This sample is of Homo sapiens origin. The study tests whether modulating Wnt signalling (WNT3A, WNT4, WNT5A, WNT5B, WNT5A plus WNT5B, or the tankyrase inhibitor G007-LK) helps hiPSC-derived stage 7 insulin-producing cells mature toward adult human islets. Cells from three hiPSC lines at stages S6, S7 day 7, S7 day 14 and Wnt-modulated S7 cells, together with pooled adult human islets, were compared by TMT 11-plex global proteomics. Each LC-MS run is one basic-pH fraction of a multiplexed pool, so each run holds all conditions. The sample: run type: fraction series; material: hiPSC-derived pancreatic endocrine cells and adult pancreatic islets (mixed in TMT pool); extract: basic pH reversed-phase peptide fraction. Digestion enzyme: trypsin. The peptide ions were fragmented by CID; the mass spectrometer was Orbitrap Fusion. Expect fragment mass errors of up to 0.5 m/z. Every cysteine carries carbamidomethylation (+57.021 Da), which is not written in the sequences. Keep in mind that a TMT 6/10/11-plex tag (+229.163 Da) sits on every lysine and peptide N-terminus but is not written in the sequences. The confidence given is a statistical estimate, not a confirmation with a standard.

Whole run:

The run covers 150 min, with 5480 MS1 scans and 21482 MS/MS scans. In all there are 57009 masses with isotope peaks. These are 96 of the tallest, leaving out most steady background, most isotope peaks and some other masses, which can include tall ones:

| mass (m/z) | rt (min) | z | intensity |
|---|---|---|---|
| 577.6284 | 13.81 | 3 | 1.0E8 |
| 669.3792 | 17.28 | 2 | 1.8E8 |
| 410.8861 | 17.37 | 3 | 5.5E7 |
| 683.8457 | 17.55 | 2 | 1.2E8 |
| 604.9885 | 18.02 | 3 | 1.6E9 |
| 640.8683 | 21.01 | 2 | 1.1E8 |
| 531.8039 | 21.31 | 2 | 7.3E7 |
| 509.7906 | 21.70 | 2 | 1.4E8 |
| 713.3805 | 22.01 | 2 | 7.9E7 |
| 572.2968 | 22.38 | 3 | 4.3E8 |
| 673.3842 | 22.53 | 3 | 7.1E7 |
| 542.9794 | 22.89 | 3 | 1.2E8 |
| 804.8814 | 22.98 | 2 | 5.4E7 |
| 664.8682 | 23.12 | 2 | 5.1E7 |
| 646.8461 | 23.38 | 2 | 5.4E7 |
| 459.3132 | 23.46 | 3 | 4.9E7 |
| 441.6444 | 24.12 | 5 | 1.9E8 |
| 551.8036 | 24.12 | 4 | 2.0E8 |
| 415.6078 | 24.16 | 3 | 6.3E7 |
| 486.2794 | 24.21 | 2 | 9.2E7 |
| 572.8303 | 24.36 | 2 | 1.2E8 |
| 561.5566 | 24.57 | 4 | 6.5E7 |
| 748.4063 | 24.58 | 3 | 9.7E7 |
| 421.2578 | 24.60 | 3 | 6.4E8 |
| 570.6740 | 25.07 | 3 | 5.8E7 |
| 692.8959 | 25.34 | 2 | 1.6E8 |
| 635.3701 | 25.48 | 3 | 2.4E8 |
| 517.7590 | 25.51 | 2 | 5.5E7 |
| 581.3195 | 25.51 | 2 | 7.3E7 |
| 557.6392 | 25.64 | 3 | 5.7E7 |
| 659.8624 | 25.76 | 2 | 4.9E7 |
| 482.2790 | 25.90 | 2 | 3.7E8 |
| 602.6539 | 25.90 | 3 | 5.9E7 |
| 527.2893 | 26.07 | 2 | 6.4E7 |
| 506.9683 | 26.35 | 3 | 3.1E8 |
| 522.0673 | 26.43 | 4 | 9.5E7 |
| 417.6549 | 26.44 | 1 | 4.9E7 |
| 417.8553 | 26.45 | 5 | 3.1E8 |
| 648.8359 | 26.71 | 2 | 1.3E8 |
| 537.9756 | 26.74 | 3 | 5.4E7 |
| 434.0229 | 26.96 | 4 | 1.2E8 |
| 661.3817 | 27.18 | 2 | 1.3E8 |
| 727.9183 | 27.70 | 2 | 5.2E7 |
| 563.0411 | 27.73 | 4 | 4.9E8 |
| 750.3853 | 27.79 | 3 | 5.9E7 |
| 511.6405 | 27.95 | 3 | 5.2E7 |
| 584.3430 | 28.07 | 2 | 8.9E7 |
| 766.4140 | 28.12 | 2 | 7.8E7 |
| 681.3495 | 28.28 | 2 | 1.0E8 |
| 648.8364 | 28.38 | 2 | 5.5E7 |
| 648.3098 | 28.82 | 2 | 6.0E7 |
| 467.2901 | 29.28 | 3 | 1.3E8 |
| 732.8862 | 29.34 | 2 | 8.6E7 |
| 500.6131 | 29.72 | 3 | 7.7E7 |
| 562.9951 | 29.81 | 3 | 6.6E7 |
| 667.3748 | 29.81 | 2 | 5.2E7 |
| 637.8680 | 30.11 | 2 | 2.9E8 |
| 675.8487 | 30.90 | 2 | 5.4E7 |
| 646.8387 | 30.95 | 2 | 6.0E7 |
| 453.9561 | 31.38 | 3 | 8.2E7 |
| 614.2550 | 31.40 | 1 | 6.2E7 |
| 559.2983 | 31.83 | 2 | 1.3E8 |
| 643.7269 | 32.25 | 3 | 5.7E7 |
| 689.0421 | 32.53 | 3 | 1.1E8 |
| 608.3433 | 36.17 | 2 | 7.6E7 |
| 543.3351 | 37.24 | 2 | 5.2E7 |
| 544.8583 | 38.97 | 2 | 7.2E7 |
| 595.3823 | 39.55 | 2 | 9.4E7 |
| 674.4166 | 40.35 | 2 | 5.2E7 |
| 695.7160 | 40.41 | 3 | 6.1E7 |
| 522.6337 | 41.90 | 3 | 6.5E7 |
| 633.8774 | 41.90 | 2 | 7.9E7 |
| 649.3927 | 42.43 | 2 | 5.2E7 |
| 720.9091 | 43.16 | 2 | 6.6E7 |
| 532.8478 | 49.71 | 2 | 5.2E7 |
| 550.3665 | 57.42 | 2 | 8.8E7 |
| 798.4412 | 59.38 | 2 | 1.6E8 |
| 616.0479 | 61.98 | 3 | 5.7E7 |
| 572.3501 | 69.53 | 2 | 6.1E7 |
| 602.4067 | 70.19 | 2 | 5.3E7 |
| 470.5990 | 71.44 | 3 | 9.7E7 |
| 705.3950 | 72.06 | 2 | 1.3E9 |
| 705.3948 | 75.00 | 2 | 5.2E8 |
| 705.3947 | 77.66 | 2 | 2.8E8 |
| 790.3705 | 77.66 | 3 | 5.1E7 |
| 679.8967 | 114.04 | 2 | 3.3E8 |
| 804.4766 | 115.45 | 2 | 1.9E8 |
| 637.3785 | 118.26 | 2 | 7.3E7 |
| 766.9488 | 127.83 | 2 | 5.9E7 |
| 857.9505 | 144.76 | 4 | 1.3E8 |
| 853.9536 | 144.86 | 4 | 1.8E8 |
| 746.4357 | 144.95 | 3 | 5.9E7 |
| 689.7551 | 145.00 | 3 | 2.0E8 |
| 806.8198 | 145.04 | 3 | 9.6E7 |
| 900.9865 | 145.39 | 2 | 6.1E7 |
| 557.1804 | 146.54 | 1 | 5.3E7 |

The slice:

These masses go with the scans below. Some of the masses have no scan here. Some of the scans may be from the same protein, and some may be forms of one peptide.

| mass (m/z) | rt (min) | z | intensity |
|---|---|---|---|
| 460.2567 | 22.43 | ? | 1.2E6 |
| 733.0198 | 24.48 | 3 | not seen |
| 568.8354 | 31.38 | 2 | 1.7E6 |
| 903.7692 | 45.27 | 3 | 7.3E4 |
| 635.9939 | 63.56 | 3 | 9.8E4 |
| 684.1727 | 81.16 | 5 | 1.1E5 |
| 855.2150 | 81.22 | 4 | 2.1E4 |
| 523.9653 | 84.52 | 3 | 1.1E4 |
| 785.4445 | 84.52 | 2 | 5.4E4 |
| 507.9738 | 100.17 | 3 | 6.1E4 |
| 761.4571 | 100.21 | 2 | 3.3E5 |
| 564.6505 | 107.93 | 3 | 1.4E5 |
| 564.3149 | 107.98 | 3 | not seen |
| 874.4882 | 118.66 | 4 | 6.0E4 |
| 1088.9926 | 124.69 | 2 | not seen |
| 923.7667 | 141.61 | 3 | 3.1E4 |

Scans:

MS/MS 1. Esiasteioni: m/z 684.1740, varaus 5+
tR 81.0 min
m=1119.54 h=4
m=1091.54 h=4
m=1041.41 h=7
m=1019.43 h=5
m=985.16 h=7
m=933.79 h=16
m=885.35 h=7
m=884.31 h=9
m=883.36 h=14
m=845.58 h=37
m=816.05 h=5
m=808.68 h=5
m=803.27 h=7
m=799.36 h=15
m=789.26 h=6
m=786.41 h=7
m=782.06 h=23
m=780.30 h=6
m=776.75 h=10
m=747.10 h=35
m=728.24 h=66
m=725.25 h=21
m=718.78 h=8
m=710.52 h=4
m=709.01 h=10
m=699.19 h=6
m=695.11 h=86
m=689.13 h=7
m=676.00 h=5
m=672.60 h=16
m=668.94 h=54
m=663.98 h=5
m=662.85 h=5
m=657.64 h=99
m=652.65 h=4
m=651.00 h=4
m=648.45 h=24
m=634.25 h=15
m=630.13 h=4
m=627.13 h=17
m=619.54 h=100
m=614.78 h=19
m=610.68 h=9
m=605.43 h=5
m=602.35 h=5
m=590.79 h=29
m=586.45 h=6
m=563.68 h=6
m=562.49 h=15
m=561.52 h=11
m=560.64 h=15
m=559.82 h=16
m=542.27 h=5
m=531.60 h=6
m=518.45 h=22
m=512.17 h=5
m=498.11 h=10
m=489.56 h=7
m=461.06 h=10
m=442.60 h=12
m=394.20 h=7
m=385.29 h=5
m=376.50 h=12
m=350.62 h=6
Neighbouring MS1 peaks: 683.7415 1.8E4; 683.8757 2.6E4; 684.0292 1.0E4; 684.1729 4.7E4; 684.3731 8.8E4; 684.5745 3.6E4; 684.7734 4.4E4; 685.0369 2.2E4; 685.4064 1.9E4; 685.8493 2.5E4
Interpretation: QVEVTVHKGDECQLVGPAQPSHWK (prob. 99%)
From: Plectin (PLEC, Q15149)
Assigned peaks: y1 = 376.50; y2 = 562.49; y5 = 883.36; y5^2 = 442.60; y11^2 = 725.25; y12^2 = 789.26; y14^2 = 933.79; y17^3 = 799.36; b3 = 586.45; b10^2 = 776.75; b12^3 = 614.78; b13^2 = 985.16; b14^3 = 695.11; b16^3 = 747.10; b19^3 = 845.58; y2 13C = 563.68; y5 13C = 884.31

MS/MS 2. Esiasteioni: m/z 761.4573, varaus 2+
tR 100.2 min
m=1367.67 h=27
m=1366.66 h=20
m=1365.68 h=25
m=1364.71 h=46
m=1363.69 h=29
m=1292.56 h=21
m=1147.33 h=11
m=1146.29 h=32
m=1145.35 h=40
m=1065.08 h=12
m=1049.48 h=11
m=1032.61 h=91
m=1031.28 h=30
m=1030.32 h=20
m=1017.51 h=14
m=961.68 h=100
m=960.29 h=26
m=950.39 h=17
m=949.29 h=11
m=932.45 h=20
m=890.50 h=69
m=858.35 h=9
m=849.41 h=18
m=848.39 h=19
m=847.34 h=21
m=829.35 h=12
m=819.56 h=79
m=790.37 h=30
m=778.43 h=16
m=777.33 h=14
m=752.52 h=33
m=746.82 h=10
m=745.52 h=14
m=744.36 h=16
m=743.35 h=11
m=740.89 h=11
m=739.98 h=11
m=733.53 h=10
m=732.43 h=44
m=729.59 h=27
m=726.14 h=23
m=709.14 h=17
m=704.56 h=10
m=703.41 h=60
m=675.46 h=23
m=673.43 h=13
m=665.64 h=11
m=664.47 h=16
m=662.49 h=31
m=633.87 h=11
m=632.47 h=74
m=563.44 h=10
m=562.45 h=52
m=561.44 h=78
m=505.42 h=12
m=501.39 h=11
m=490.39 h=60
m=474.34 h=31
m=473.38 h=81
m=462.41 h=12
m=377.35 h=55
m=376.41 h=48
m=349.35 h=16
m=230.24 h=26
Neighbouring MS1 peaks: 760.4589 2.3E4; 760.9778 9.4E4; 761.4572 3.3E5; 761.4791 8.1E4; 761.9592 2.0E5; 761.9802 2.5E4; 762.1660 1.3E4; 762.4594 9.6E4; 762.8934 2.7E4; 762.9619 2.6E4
Interpretation: FLAAASGLGEK (prob. 99%)
From: tRNA (32-2'-O)-methyltransferase regulator THADA (THADA, Q6YHU6)
Assigned peaks: y1 = 376.41; y2 = 505.42; y4 = 675.46; y5 = 732.43; y6 = 819.56; y7 = 890.50; y8 = 961.68; y9 = 1032.61; b1 = 377.35; b2 = 490.39; b3 = 561.44; b4 = 632.47; b5 = 703.41; b6 = 790.37; b9 = 1017.51; a1 = 349.35; a2 = 462.41; precursor-18^2 = 752.52; b5 13C = 704.56; y5 13C = 733.53

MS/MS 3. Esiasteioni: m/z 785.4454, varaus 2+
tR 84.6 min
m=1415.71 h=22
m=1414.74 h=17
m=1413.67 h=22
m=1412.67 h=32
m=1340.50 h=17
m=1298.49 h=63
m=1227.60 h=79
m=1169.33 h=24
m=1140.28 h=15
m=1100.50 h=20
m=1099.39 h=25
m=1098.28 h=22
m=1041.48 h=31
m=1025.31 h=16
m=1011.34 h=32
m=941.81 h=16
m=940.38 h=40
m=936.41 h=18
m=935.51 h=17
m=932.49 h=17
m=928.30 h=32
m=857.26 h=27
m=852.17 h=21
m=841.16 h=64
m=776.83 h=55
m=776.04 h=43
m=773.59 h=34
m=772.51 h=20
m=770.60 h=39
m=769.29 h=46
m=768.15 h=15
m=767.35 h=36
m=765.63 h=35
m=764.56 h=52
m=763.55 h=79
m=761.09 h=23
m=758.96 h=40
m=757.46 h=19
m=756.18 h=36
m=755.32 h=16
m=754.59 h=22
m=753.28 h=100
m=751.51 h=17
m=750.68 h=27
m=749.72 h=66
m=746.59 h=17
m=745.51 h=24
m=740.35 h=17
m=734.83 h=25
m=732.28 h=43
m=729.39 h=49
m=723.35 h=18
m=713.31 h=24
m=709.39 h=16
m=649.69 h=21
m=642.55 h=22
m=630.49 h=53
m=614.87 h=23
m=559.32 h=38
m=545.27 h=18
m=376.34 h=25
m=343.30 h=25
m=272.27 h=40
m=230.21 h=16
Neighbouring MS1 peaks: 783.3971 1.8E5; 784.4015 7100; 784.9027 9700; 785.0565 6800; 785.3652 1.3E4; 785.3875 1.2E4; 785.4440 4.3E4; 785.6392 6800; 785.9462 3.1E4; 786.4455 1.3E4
Interpretation: LSEAVGAALQEPR (prob. 99%)
From: Vesicular acetylcholine transporter (SLC18A3, Q16572)
Assigned peaks: y2 = 272.27; y6 = 713.31; y8 = 841.16; y9 = 940.38; y10 = 1011.34; y11 = 1140.28; y12 = 1227.60; b1 = 343.30; b3 = 559.32; b4 = 630.49; b5 = 729.39; b7 = 857.26; b8 = 928.30; b9 = 1041.48; b11 = 1298.49; precursor-18^2 = 776.04

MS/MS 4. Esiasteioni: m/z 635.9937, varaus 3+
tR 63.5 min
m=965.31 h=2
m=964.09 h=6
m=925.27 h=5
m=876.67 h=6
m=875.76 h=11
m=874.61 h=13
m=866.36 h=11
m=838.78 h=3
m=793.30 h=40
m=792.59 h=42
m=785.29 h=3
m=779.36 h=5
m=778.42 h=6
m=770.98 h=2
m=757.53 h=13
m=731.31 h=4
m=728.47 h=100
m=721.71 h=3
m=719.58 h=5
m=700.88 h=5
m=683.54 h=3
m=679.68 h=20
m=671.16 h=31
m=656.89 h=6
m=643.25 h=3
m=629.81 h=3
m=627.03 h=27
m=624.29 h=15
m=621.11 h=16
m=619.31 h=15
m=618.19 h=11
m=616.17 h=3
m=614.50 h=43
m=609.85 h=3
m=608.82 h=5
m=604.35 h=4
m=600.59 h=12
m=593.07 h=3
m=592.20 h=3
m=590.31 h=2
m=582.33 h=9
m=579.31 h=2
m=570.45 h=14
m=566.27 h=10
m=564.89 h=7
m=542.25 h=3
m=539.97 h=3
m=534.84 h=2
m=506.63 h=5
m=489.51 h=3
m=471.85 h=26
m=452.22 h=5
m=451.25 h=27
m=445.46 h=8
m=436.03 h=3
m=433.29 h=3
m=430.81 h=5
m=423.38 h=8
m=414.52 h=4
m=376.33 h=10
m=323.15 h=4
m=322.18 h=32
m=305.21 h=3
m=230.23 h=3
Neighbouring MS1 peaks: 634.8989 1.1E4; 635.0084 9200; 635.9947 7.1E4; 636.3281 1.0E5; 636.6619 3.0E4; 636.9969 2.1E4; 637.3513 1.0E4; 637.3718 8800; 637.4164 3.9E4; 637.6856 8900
Interpretation: SQPERDWVLN[+0.9840]EFR (prob. 99%)
From: Probable ATP-dependent RNA helicase DDX17 (DDX17, Q92841)
Assigned peaks: y2 = 322.18; y3 = 451.25; y4 = 566.27; y6 = 778.42; y9^2 = 618.19; b2 = 445.46; b3 = 542.25; b6^2 = 471.85; b7^2 = 564.89; b8^2 = 614.50; b9^2 = 671.16; b10^2 = 728.47; b11^2 = 792.59; b12^2 = 866.36; y2-17 = 305.21; y3-18 = 433.29; y3 13C = 452.22

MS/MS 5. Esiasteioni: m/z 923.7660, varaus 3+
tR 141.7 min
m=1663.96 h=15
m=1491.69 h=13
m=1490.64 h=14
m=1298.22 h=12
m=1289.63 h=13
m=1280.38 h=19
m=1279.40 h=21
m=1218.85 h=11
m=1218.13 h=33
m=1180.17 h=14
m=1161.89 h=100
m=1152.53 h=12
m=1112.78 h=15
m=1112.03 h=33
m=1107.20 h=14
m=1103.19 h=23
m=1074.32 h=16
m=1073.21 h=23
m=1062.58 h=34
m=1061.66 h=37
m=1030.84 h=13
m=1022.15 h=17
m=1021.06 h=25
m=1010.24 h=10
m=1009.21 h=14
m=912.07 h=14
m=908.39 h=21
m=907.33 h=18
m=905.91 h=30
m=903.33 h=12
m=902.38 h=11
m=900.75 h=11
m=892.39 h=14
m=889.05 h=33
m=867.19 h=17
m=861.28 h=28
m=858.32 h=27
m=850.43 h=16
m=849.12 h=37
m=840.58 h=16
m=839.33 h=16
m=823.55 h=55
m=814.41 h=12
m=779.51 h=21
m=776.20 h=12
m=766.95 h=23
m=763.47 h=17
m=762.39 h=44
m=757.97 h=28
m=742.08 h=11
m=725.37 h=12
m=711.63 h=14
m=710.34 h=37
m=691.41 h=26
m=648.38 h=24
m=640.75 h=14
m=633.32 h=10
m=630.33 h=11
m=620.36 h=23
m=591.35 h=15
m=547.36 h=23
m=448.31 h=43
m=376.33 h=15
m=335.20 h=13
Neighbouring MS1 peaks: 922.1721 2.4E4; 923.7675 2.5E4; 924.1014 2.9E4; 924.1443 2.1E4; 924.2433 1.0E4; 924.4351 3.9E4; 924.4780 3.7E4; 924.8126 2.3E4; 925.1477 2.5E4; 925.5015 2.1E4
Interpretation: GFSVAASCGGGVDSSQFSEYVLCR (prob. 99%)
From: BTB/POZ domain-containing protein KCTD15 (KCTD15, Q96SI1)
Assigned peaks: y2 = 335.20; y3 = 448.31; y4 = 547.36; y5 = 710.34; y6 = 839.33; y12 = 1490.64; y14^2 = 823.55; b4 = 620.36; b5 = 691.41; b6 = 762.39; b12^2 = 640.75; b16^2 = 849.12; b20^2 = 1112.03; b21^2 = 1161.89; b22^2 = 1218.13; b23^2 = 1298.22; y7-18 = 908.39; b20-18^2 = 1103.19; b19^2 or y19-18^2 = 1030.84; b21-18^2 or a11 = 1152.53; b6 13C = 763.47; y12 13C = 1491.69

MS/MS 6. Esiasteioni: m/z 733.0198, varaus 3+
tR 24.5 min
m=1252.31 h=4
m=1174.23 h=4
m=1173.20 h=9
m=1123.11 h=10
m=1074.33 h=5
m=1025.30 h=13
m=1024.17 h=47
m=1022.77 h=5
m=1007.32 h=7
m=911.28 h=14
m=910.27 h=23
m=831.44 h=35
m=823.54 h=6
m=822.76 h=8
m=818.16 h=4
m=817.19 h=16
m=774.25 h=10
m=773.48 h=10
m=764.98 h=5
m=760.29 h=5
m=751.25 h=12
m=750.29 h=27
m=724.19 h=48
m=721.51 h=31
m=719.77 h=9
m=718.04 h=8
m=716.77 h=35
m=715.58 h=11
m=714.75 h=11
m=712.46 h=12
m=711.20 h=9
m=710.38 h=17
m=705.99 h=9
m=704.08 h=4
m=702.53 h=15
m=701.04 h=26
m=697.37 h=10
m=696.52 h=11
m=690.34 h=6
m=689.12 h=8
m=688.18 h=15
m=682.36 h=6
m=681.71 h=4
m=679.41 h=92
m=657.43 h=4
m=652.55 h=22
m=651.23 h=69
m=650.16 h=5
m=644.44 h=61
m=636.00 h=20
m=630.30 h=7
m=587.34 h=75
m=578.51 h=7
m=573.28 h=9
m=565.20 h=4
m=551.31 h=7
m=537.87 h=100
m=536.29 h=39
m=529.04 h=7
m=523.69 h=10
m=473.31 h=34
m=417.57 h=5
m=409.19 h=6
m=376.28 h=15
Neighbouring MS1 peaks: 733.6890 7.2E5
Interpretation: YSAHEQEVNCVDCK (prob. 99%)
From: F-box/WD repeat-containing protein 4 (FBXW4, P57775)
Assigned peaks: y1 = 376.28; y2 = 536.29; y3 = 651.23; y4 = 750.29; y5 = 910.27; y6 = 1024.17; y8 = 1252.31; y12^3 = 573.28; b3 = 551.31; b4 = 688.18; b5 = 817.19; b5^2 = 409.19; b6^2 = 473.31; b7 = 1074.33; b7^2 = 537.87; b8^2 = 587.34; b9^2 = 644.44; b10^2 = 724.19; b12^2 = 831.44; y6-17 = 1007.32; y9-18^2 = 681.71; b12-17^2 or b12-18^2 = 822.76; b4 13C = 689.12; y4 13C = 751.25; b5 13C = 818.16; y6 13C = 1025.30

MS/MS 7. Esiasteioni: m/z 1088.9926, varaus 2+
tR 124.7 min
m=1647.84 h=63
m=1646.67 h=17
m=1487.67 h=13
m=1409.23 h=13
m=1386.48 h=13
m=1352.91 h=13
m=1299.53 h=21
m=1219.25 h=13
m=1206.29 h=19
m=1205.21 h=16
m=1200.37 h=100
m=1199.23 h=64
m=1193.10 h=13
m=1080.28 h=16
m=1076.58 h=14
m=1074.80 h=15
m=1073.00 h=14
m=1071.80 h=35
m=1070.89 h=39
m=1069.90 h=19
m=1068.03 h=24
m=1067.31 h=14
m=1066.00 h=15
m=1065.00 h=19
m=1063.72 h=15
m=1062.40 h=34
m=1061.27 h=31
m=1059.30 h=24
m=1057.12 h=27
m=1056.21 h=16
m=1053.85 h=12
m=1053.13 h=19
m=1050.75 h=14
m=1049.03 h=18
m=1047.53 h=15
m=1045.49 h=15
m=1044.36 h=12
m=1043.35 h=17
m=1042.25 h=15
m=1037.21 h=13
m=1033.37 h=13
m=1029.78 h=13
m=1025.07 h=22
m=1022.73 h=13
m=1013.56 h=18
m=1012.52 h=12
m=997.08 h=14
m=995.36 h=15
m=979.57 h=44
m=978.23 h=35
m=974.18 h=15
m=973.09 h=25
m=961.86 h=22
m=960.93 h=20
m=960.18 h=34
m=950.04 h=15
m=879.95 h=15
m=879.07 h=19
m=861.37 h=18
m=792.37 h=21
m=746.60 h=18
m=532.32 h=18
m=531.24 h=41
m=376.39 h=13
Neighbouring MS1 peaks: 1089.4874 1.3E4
Interpretation: SVDCTSVPEWFMSSCR (prob. 90%)
From: tRNA (32-2'-O)-methyltransferase regulator THADA (THADA, Q6YHU6)
Assigned peaks: y7 = 973.09; y9 = 1199.23; y13 = 1646.67; b3 = 531.24; b5 = 792.37; b6 = 879.07; b7 = 978.23; b6-18 = 861.37; b7-18 = 960.18; b3 13C = 532.32; y7 13C = 974.18

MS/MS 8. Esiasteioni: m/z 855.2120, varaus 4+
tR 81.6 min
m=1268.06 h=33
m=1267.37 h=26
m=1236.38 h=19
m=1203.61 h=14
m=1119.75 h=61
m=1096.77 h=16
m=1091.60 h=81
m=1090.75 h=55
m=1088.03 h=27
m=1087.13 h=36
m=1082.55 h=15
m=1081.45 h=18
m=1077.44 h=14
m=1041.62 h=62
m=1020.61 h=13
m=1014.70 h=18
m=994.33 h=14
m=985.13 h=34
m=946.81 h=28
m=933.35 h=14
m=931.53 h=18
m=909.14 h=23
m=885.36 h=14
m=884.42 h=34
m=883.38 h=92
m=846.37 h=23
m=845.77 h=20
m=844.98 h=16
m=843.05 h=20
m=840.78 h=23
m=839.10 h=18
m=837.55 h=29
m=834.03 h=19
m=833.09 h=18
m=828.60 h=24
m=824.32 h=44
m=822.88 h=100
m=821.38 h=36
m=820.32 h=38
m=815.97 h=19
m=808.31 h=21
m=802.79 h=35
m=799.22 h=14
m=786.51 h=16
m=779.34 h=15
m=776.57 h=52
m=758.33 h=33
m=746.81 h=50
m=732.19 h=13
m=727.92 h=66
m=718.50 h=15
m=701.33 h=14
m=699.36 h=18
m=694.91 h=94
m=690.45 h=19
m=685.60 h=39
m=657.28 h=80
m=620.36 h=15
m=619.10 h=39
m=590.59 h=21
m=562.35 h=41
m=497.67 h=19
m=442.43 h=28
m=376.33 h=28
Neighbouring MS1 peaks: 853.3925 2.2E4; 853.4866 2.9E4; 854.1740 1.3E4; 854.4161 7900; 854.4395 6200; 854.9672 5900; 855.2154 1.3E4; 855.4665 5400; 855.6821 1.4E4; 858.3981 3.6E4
Interpretation: QVEVTVHKGDECQLVGPAQPSHWK as its M+1 isotope (prob. 60%); alternatively QVEVTVHKGDECQLVGPAQ[+0.9840]PSHWK (prob. 20%); alternatively other (prob. 20%)
From: Plectin (PLEC, Q15149)
Assigned peaks (top candidate): y1 = 376.33; y2 = 562.35; y3 = 699.36; y5 = 883.38; y5^2 = 442.43; y8^2 = 590.59; y9^2 = 619.10; y14^2 = 933.35; y17^3 = 799.22; y18^3 = 844.98; b4 = 685.60; b8^2 = 690.45; b10^2 = 776.57; b13^2 = 985.13; b13^3 = 657.28; b14^2 = 1041.62; b14^3 = 694.91; b15^3 = 727.92; b16^2 = 1119.75; b16^3 = 746.81; b17^3 = 779.34; b18^2 = 1203.61; b18^3 = 802.79; b19^2 = 1268.06; b19^3 = 845.77; y4 or b5 = 786.51; y5 13C = 884.42

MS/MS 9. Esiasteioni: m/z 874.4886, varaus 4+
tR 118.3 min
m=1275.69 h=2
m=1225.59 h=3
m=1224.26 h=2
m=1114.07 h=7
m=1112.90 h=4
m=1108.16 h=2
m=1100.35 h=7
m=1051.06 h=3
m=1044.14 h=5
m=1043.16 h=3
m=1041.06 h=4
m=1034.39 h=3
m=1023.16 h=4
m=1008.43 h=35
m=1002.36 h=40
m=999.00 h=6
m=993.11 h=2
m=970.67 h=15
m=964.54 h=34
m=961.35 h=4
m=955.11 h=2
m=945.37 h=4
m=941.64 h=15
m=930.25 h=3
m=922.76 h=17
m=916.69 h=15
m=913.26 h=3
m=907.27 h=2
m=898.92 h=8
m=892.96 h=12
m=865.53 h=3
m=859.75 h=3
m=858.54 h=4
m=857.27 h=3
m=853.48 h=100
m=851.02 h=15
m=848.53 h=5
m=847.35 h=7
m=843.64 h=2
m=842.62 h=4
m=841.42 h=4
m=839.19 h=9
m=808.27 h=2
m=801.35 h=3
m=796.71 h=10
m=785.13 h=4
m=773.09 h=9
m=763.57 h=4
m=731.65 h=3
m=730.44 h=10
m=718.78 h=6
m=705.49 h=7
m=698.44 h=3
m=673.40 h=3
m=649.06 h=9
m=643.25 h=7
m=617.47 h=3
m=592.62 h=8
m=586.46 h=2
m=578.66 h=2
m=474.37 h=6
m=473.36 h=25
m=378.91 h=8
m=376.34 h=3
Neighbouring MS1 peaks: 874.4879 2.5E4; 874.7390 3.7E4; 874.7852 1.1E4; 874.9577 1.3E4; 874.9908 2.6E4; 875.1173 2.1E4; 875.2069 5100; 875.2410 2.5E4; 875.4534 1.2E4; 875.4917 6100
Interpretation: KGEICHLLCKPEYAYGSAGSLPK (prob. 99%)
From: Peptidyl-prolyl cis-trans isomerase FKBP5 (FKBP5, Q13451)
Assigned peaks: y1 = 376.34; y2 = 473.36; y3 = 586.46; y4 = 673.40; y5 = 730.44; y6 = 801.35; b6^2 = 592.62; b7^2 = 649.06; b13^3 = 773.09; b14^3 = 796.71; b15^2 = 1275.69; b15^3 = 851.02; b18^3 = 922.76; b19^3 = 941.64; b21^3 = 1008.43; b17-18^3 = 892.96; b18-18^3 = 916.69; b21-18^3 = 1002.36; b20^3 or y22^3 = 970.67; y2 13C = 474.37

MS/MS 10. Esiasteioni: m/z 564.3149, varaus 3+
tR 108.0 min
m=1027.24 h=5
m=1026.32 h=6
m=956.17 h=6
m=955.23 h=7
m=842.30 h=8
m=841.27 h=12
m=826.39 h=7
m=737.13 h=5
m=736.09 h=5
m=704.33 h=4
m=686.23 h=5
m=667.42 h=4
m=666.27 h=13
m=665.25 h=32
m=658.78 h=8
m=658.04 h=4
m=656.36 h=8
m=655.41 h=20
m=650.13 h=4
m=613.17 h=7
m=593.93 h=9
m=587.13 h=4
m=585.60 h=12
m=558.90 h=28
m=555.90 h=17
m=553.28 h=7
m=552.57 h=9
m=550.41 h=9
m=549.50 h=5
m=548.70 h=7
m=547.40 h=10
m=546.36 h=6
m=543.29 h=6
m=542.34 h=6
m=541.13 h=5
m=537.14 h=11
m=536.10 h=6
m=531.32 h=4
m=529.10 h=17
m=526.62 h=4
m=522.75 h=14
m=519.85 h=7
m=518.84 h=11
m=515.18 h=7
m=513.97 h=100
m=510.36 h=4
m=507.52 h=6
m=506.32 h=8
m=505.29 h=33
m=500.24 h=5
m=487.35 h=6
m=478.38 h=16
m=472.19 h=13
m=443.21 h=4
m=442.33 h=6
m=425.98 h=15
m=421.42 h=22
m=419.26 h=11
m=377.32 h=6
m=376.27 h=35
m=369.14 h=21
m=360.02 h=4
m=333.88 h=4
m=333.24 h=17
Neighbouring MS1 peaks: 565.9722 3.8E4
Interpretation: LQALWNACEK (prob. 99%)
From: Rho GTPase-activating protein 44 (ARHGAP44, Q17R89)
Assigned peaks: y1 = 376.27; y2 = 505.29; y3 = 665.25; y3^2 = 333.24; y5^2 = 425.98; y6^2 = 518.84; b3 = 542.34; b4 = 655.41; b5^2 = 421.42; b6^2 = 478.38; b7^2 = 513.97; b8^2 = 593.93; y2-18 = 487.35; y1 13C = 377.32; y2 13C = 506.32; b4 13C = 656.36; y3 13C = 666.27

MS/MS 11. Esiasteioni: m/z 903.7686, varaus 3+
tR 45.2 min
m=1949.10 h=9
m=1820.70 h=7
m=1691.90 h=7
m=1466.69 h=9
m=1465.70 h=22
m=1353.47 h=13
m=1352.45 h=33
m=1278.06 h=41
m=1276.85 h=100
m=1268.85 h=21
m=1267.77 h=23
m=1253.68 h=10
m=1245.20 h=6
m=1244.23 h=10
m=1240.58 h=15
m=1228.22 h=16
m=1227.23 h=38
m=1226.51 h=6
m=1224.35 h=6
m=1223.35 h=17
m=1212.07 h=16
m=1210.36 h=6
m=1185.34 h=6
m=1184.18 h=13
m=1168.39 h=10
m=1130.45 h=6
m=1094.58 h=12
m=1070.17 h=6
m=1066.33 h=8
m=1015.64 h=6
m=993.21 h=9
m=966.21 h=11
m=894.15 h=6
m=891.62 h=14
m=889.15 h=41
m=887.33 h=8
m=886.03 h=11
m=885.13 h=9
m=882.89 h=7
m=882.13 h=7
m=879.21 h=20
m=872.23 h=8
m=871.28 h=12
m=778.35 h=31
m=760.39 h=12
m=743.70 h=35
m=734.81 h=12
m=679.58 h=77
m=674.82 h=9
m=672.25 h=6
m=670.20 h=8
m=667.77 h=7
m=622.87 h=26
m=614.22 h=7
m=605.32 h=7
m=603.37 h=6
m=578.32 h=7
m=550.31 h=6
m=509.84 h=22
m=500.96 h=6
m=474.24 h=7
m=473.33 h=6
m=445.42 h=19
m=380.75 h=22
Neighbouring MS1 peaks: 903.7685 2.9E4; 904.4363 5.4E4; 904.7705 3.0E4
Interpretation: GSGFTVTGGTEELPEEEGGGGSGGRR (prob. 99%)
From: Mediator of RNA polymerase II transcription subunit 12 (MED12, Q93074)
Assigned peaks: y9^2 = 380.75; y10 = 889.15; y11^2 = 509.84; y13^2 = 622.87; y14^2 = 679.58; y15^2 = 743.70; y18^2 = 887.33; y22^2 = 1066.33; y24^2 = 1168.39; y25^2 = 1212.07; b4 = 578.32; b6 = 778.35; b7 = 879.21; b9 = 993.21; b10 = 1094.58; b11 = 1223.35; b12 = 1352.45; b13 = 1465.70; b15 = 1691.90; b16 = 1820.70; y10-18 = 871.28; y12-17 = 1130.45; y13-18 = 1226.51; y14-18^2 = 670.20; y15-18^2 = 734.81; a4 = 550.31; y10^2 or y4 = 445.42; y9 or b6-18 = 760.39; y20^2 or b17-18^2 = 966.21; b11 13C = 1224.35; b12 13C = 1353.47; b13 13C = 1466.69

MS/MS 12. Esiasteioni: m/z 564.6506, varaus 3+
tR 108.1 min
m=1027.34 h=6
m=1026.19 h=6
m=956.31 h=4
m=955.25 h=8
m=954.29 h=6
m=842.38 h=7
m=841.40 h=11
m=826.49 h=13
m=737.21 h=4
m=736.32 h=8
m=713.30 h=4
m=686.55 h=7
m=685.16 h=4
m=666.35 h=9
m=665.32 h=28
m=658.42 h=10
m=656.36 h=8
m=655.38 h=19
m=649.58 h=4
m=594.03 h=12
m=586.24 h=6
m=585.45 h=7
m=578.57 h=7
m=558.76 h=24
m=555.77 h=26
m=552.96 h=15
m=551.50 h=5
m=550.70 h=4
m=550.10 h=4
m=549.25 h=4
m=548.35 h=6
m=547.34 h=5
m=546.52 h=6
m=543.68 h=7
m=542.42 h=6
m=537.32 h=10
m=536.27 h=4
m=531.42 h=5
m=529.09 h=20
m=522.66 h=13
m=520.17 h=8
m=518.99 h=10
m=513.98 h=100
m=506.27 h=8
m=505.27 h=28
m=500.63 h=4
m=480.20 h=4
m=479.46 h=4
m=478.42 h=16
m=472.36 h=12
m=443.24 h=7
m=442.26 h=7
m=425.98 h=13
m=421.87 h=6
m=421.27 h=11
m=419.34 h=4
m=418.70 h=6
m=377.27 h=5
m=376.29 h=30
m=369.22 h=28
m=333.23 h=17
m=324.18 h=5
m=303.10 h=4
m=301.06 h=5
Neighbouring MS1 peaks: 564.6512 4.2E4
Interpretation: LQALWNACEK as its M+1 isotope (prob. 99%)
From: Rho GTPase-activating protein 44 (ARHGAP44, Q17R89)
Assigned peaks: y1 = 376.29; y2 = 505.27; y3 = 665.32; y3^2 = 333.23; y4 = 736.32; y5^2 = 425.98; y6^2 = 518.99; b3 = 542.42; b4 = 655.38; b5 = 841.40; b5^2 = 421.27; b6^2 = 478.42; b7^2 = 513.98; b8^2 = 594.03; b9^2 = 658.42; y1 13C = 377.27; y2 13C = 506.27; b4 13C = 656.36; y3 13C = 666.35; y4 13C = 737.21; b5 13C = 842.38

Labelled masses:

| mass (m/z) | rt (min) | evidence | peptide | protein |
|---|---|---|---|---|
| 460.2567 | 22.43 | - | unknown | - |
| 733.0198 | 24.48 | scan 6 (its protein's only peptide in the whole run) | YSAHEQEVNCVDCK | FBXW4 (rests on one peptide) |
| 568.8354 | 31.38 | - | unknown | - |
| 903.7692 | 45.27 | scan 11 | GSGFTVTGGTEELPEEEGGGGSGGRR | MED12 |
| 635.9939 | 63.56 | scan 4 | SQPERDWVLN[+0.9840]EFR | DDX17 |
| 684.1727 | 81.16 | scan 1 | QVEVTVHKGDECQLVGPAQPSHWK | PLEC |
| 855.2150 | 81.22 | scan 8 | QVEVTVHKGDECQLVGPAQPSHWK as its M+1 isotope (modification uncertain) | PLEC |
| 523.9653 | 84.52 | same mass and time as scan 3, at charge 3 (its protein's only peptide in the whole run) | LSEAVGAALQEPR | SLC18A3 (rests on one peptide) |
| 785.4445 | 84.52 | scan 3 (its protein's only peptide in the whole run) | LSEAVGAALQEPR | SLC18A3 (rests on one peptide) |
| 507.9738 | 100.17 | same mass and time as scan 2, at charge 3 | FLAAASGLGEK | THADA |
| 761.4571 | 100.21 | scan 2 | FLAAASGLGEK | THADA |
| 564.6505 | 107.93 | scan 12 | LQALWNACEK as its M+1 isotope | ARHGAP44 |
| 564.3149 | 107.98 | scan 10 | LQALWNACEK | ARHGAP44 |
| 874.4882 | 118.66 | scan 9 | KGEICHLLCKPEYAYGSAGSLPK | FKBP5 |
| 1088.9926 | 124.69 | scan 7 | SVDCTSVPEWFMSSCR | THADA |
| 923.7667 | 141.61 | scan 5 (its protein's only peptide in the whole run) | GFSVAASCGGGVDSSQFSEYVLCR | KCTD15 (rests on one peptide) |

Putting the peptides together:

- Scans 2 and 7: 2 peptides of tRNA (32-2'-O)-methyltransferase regulator THADA (THADA, Q6YHU6). These scans cover residues 280-295 and 1568-1578 of its 1953 residues.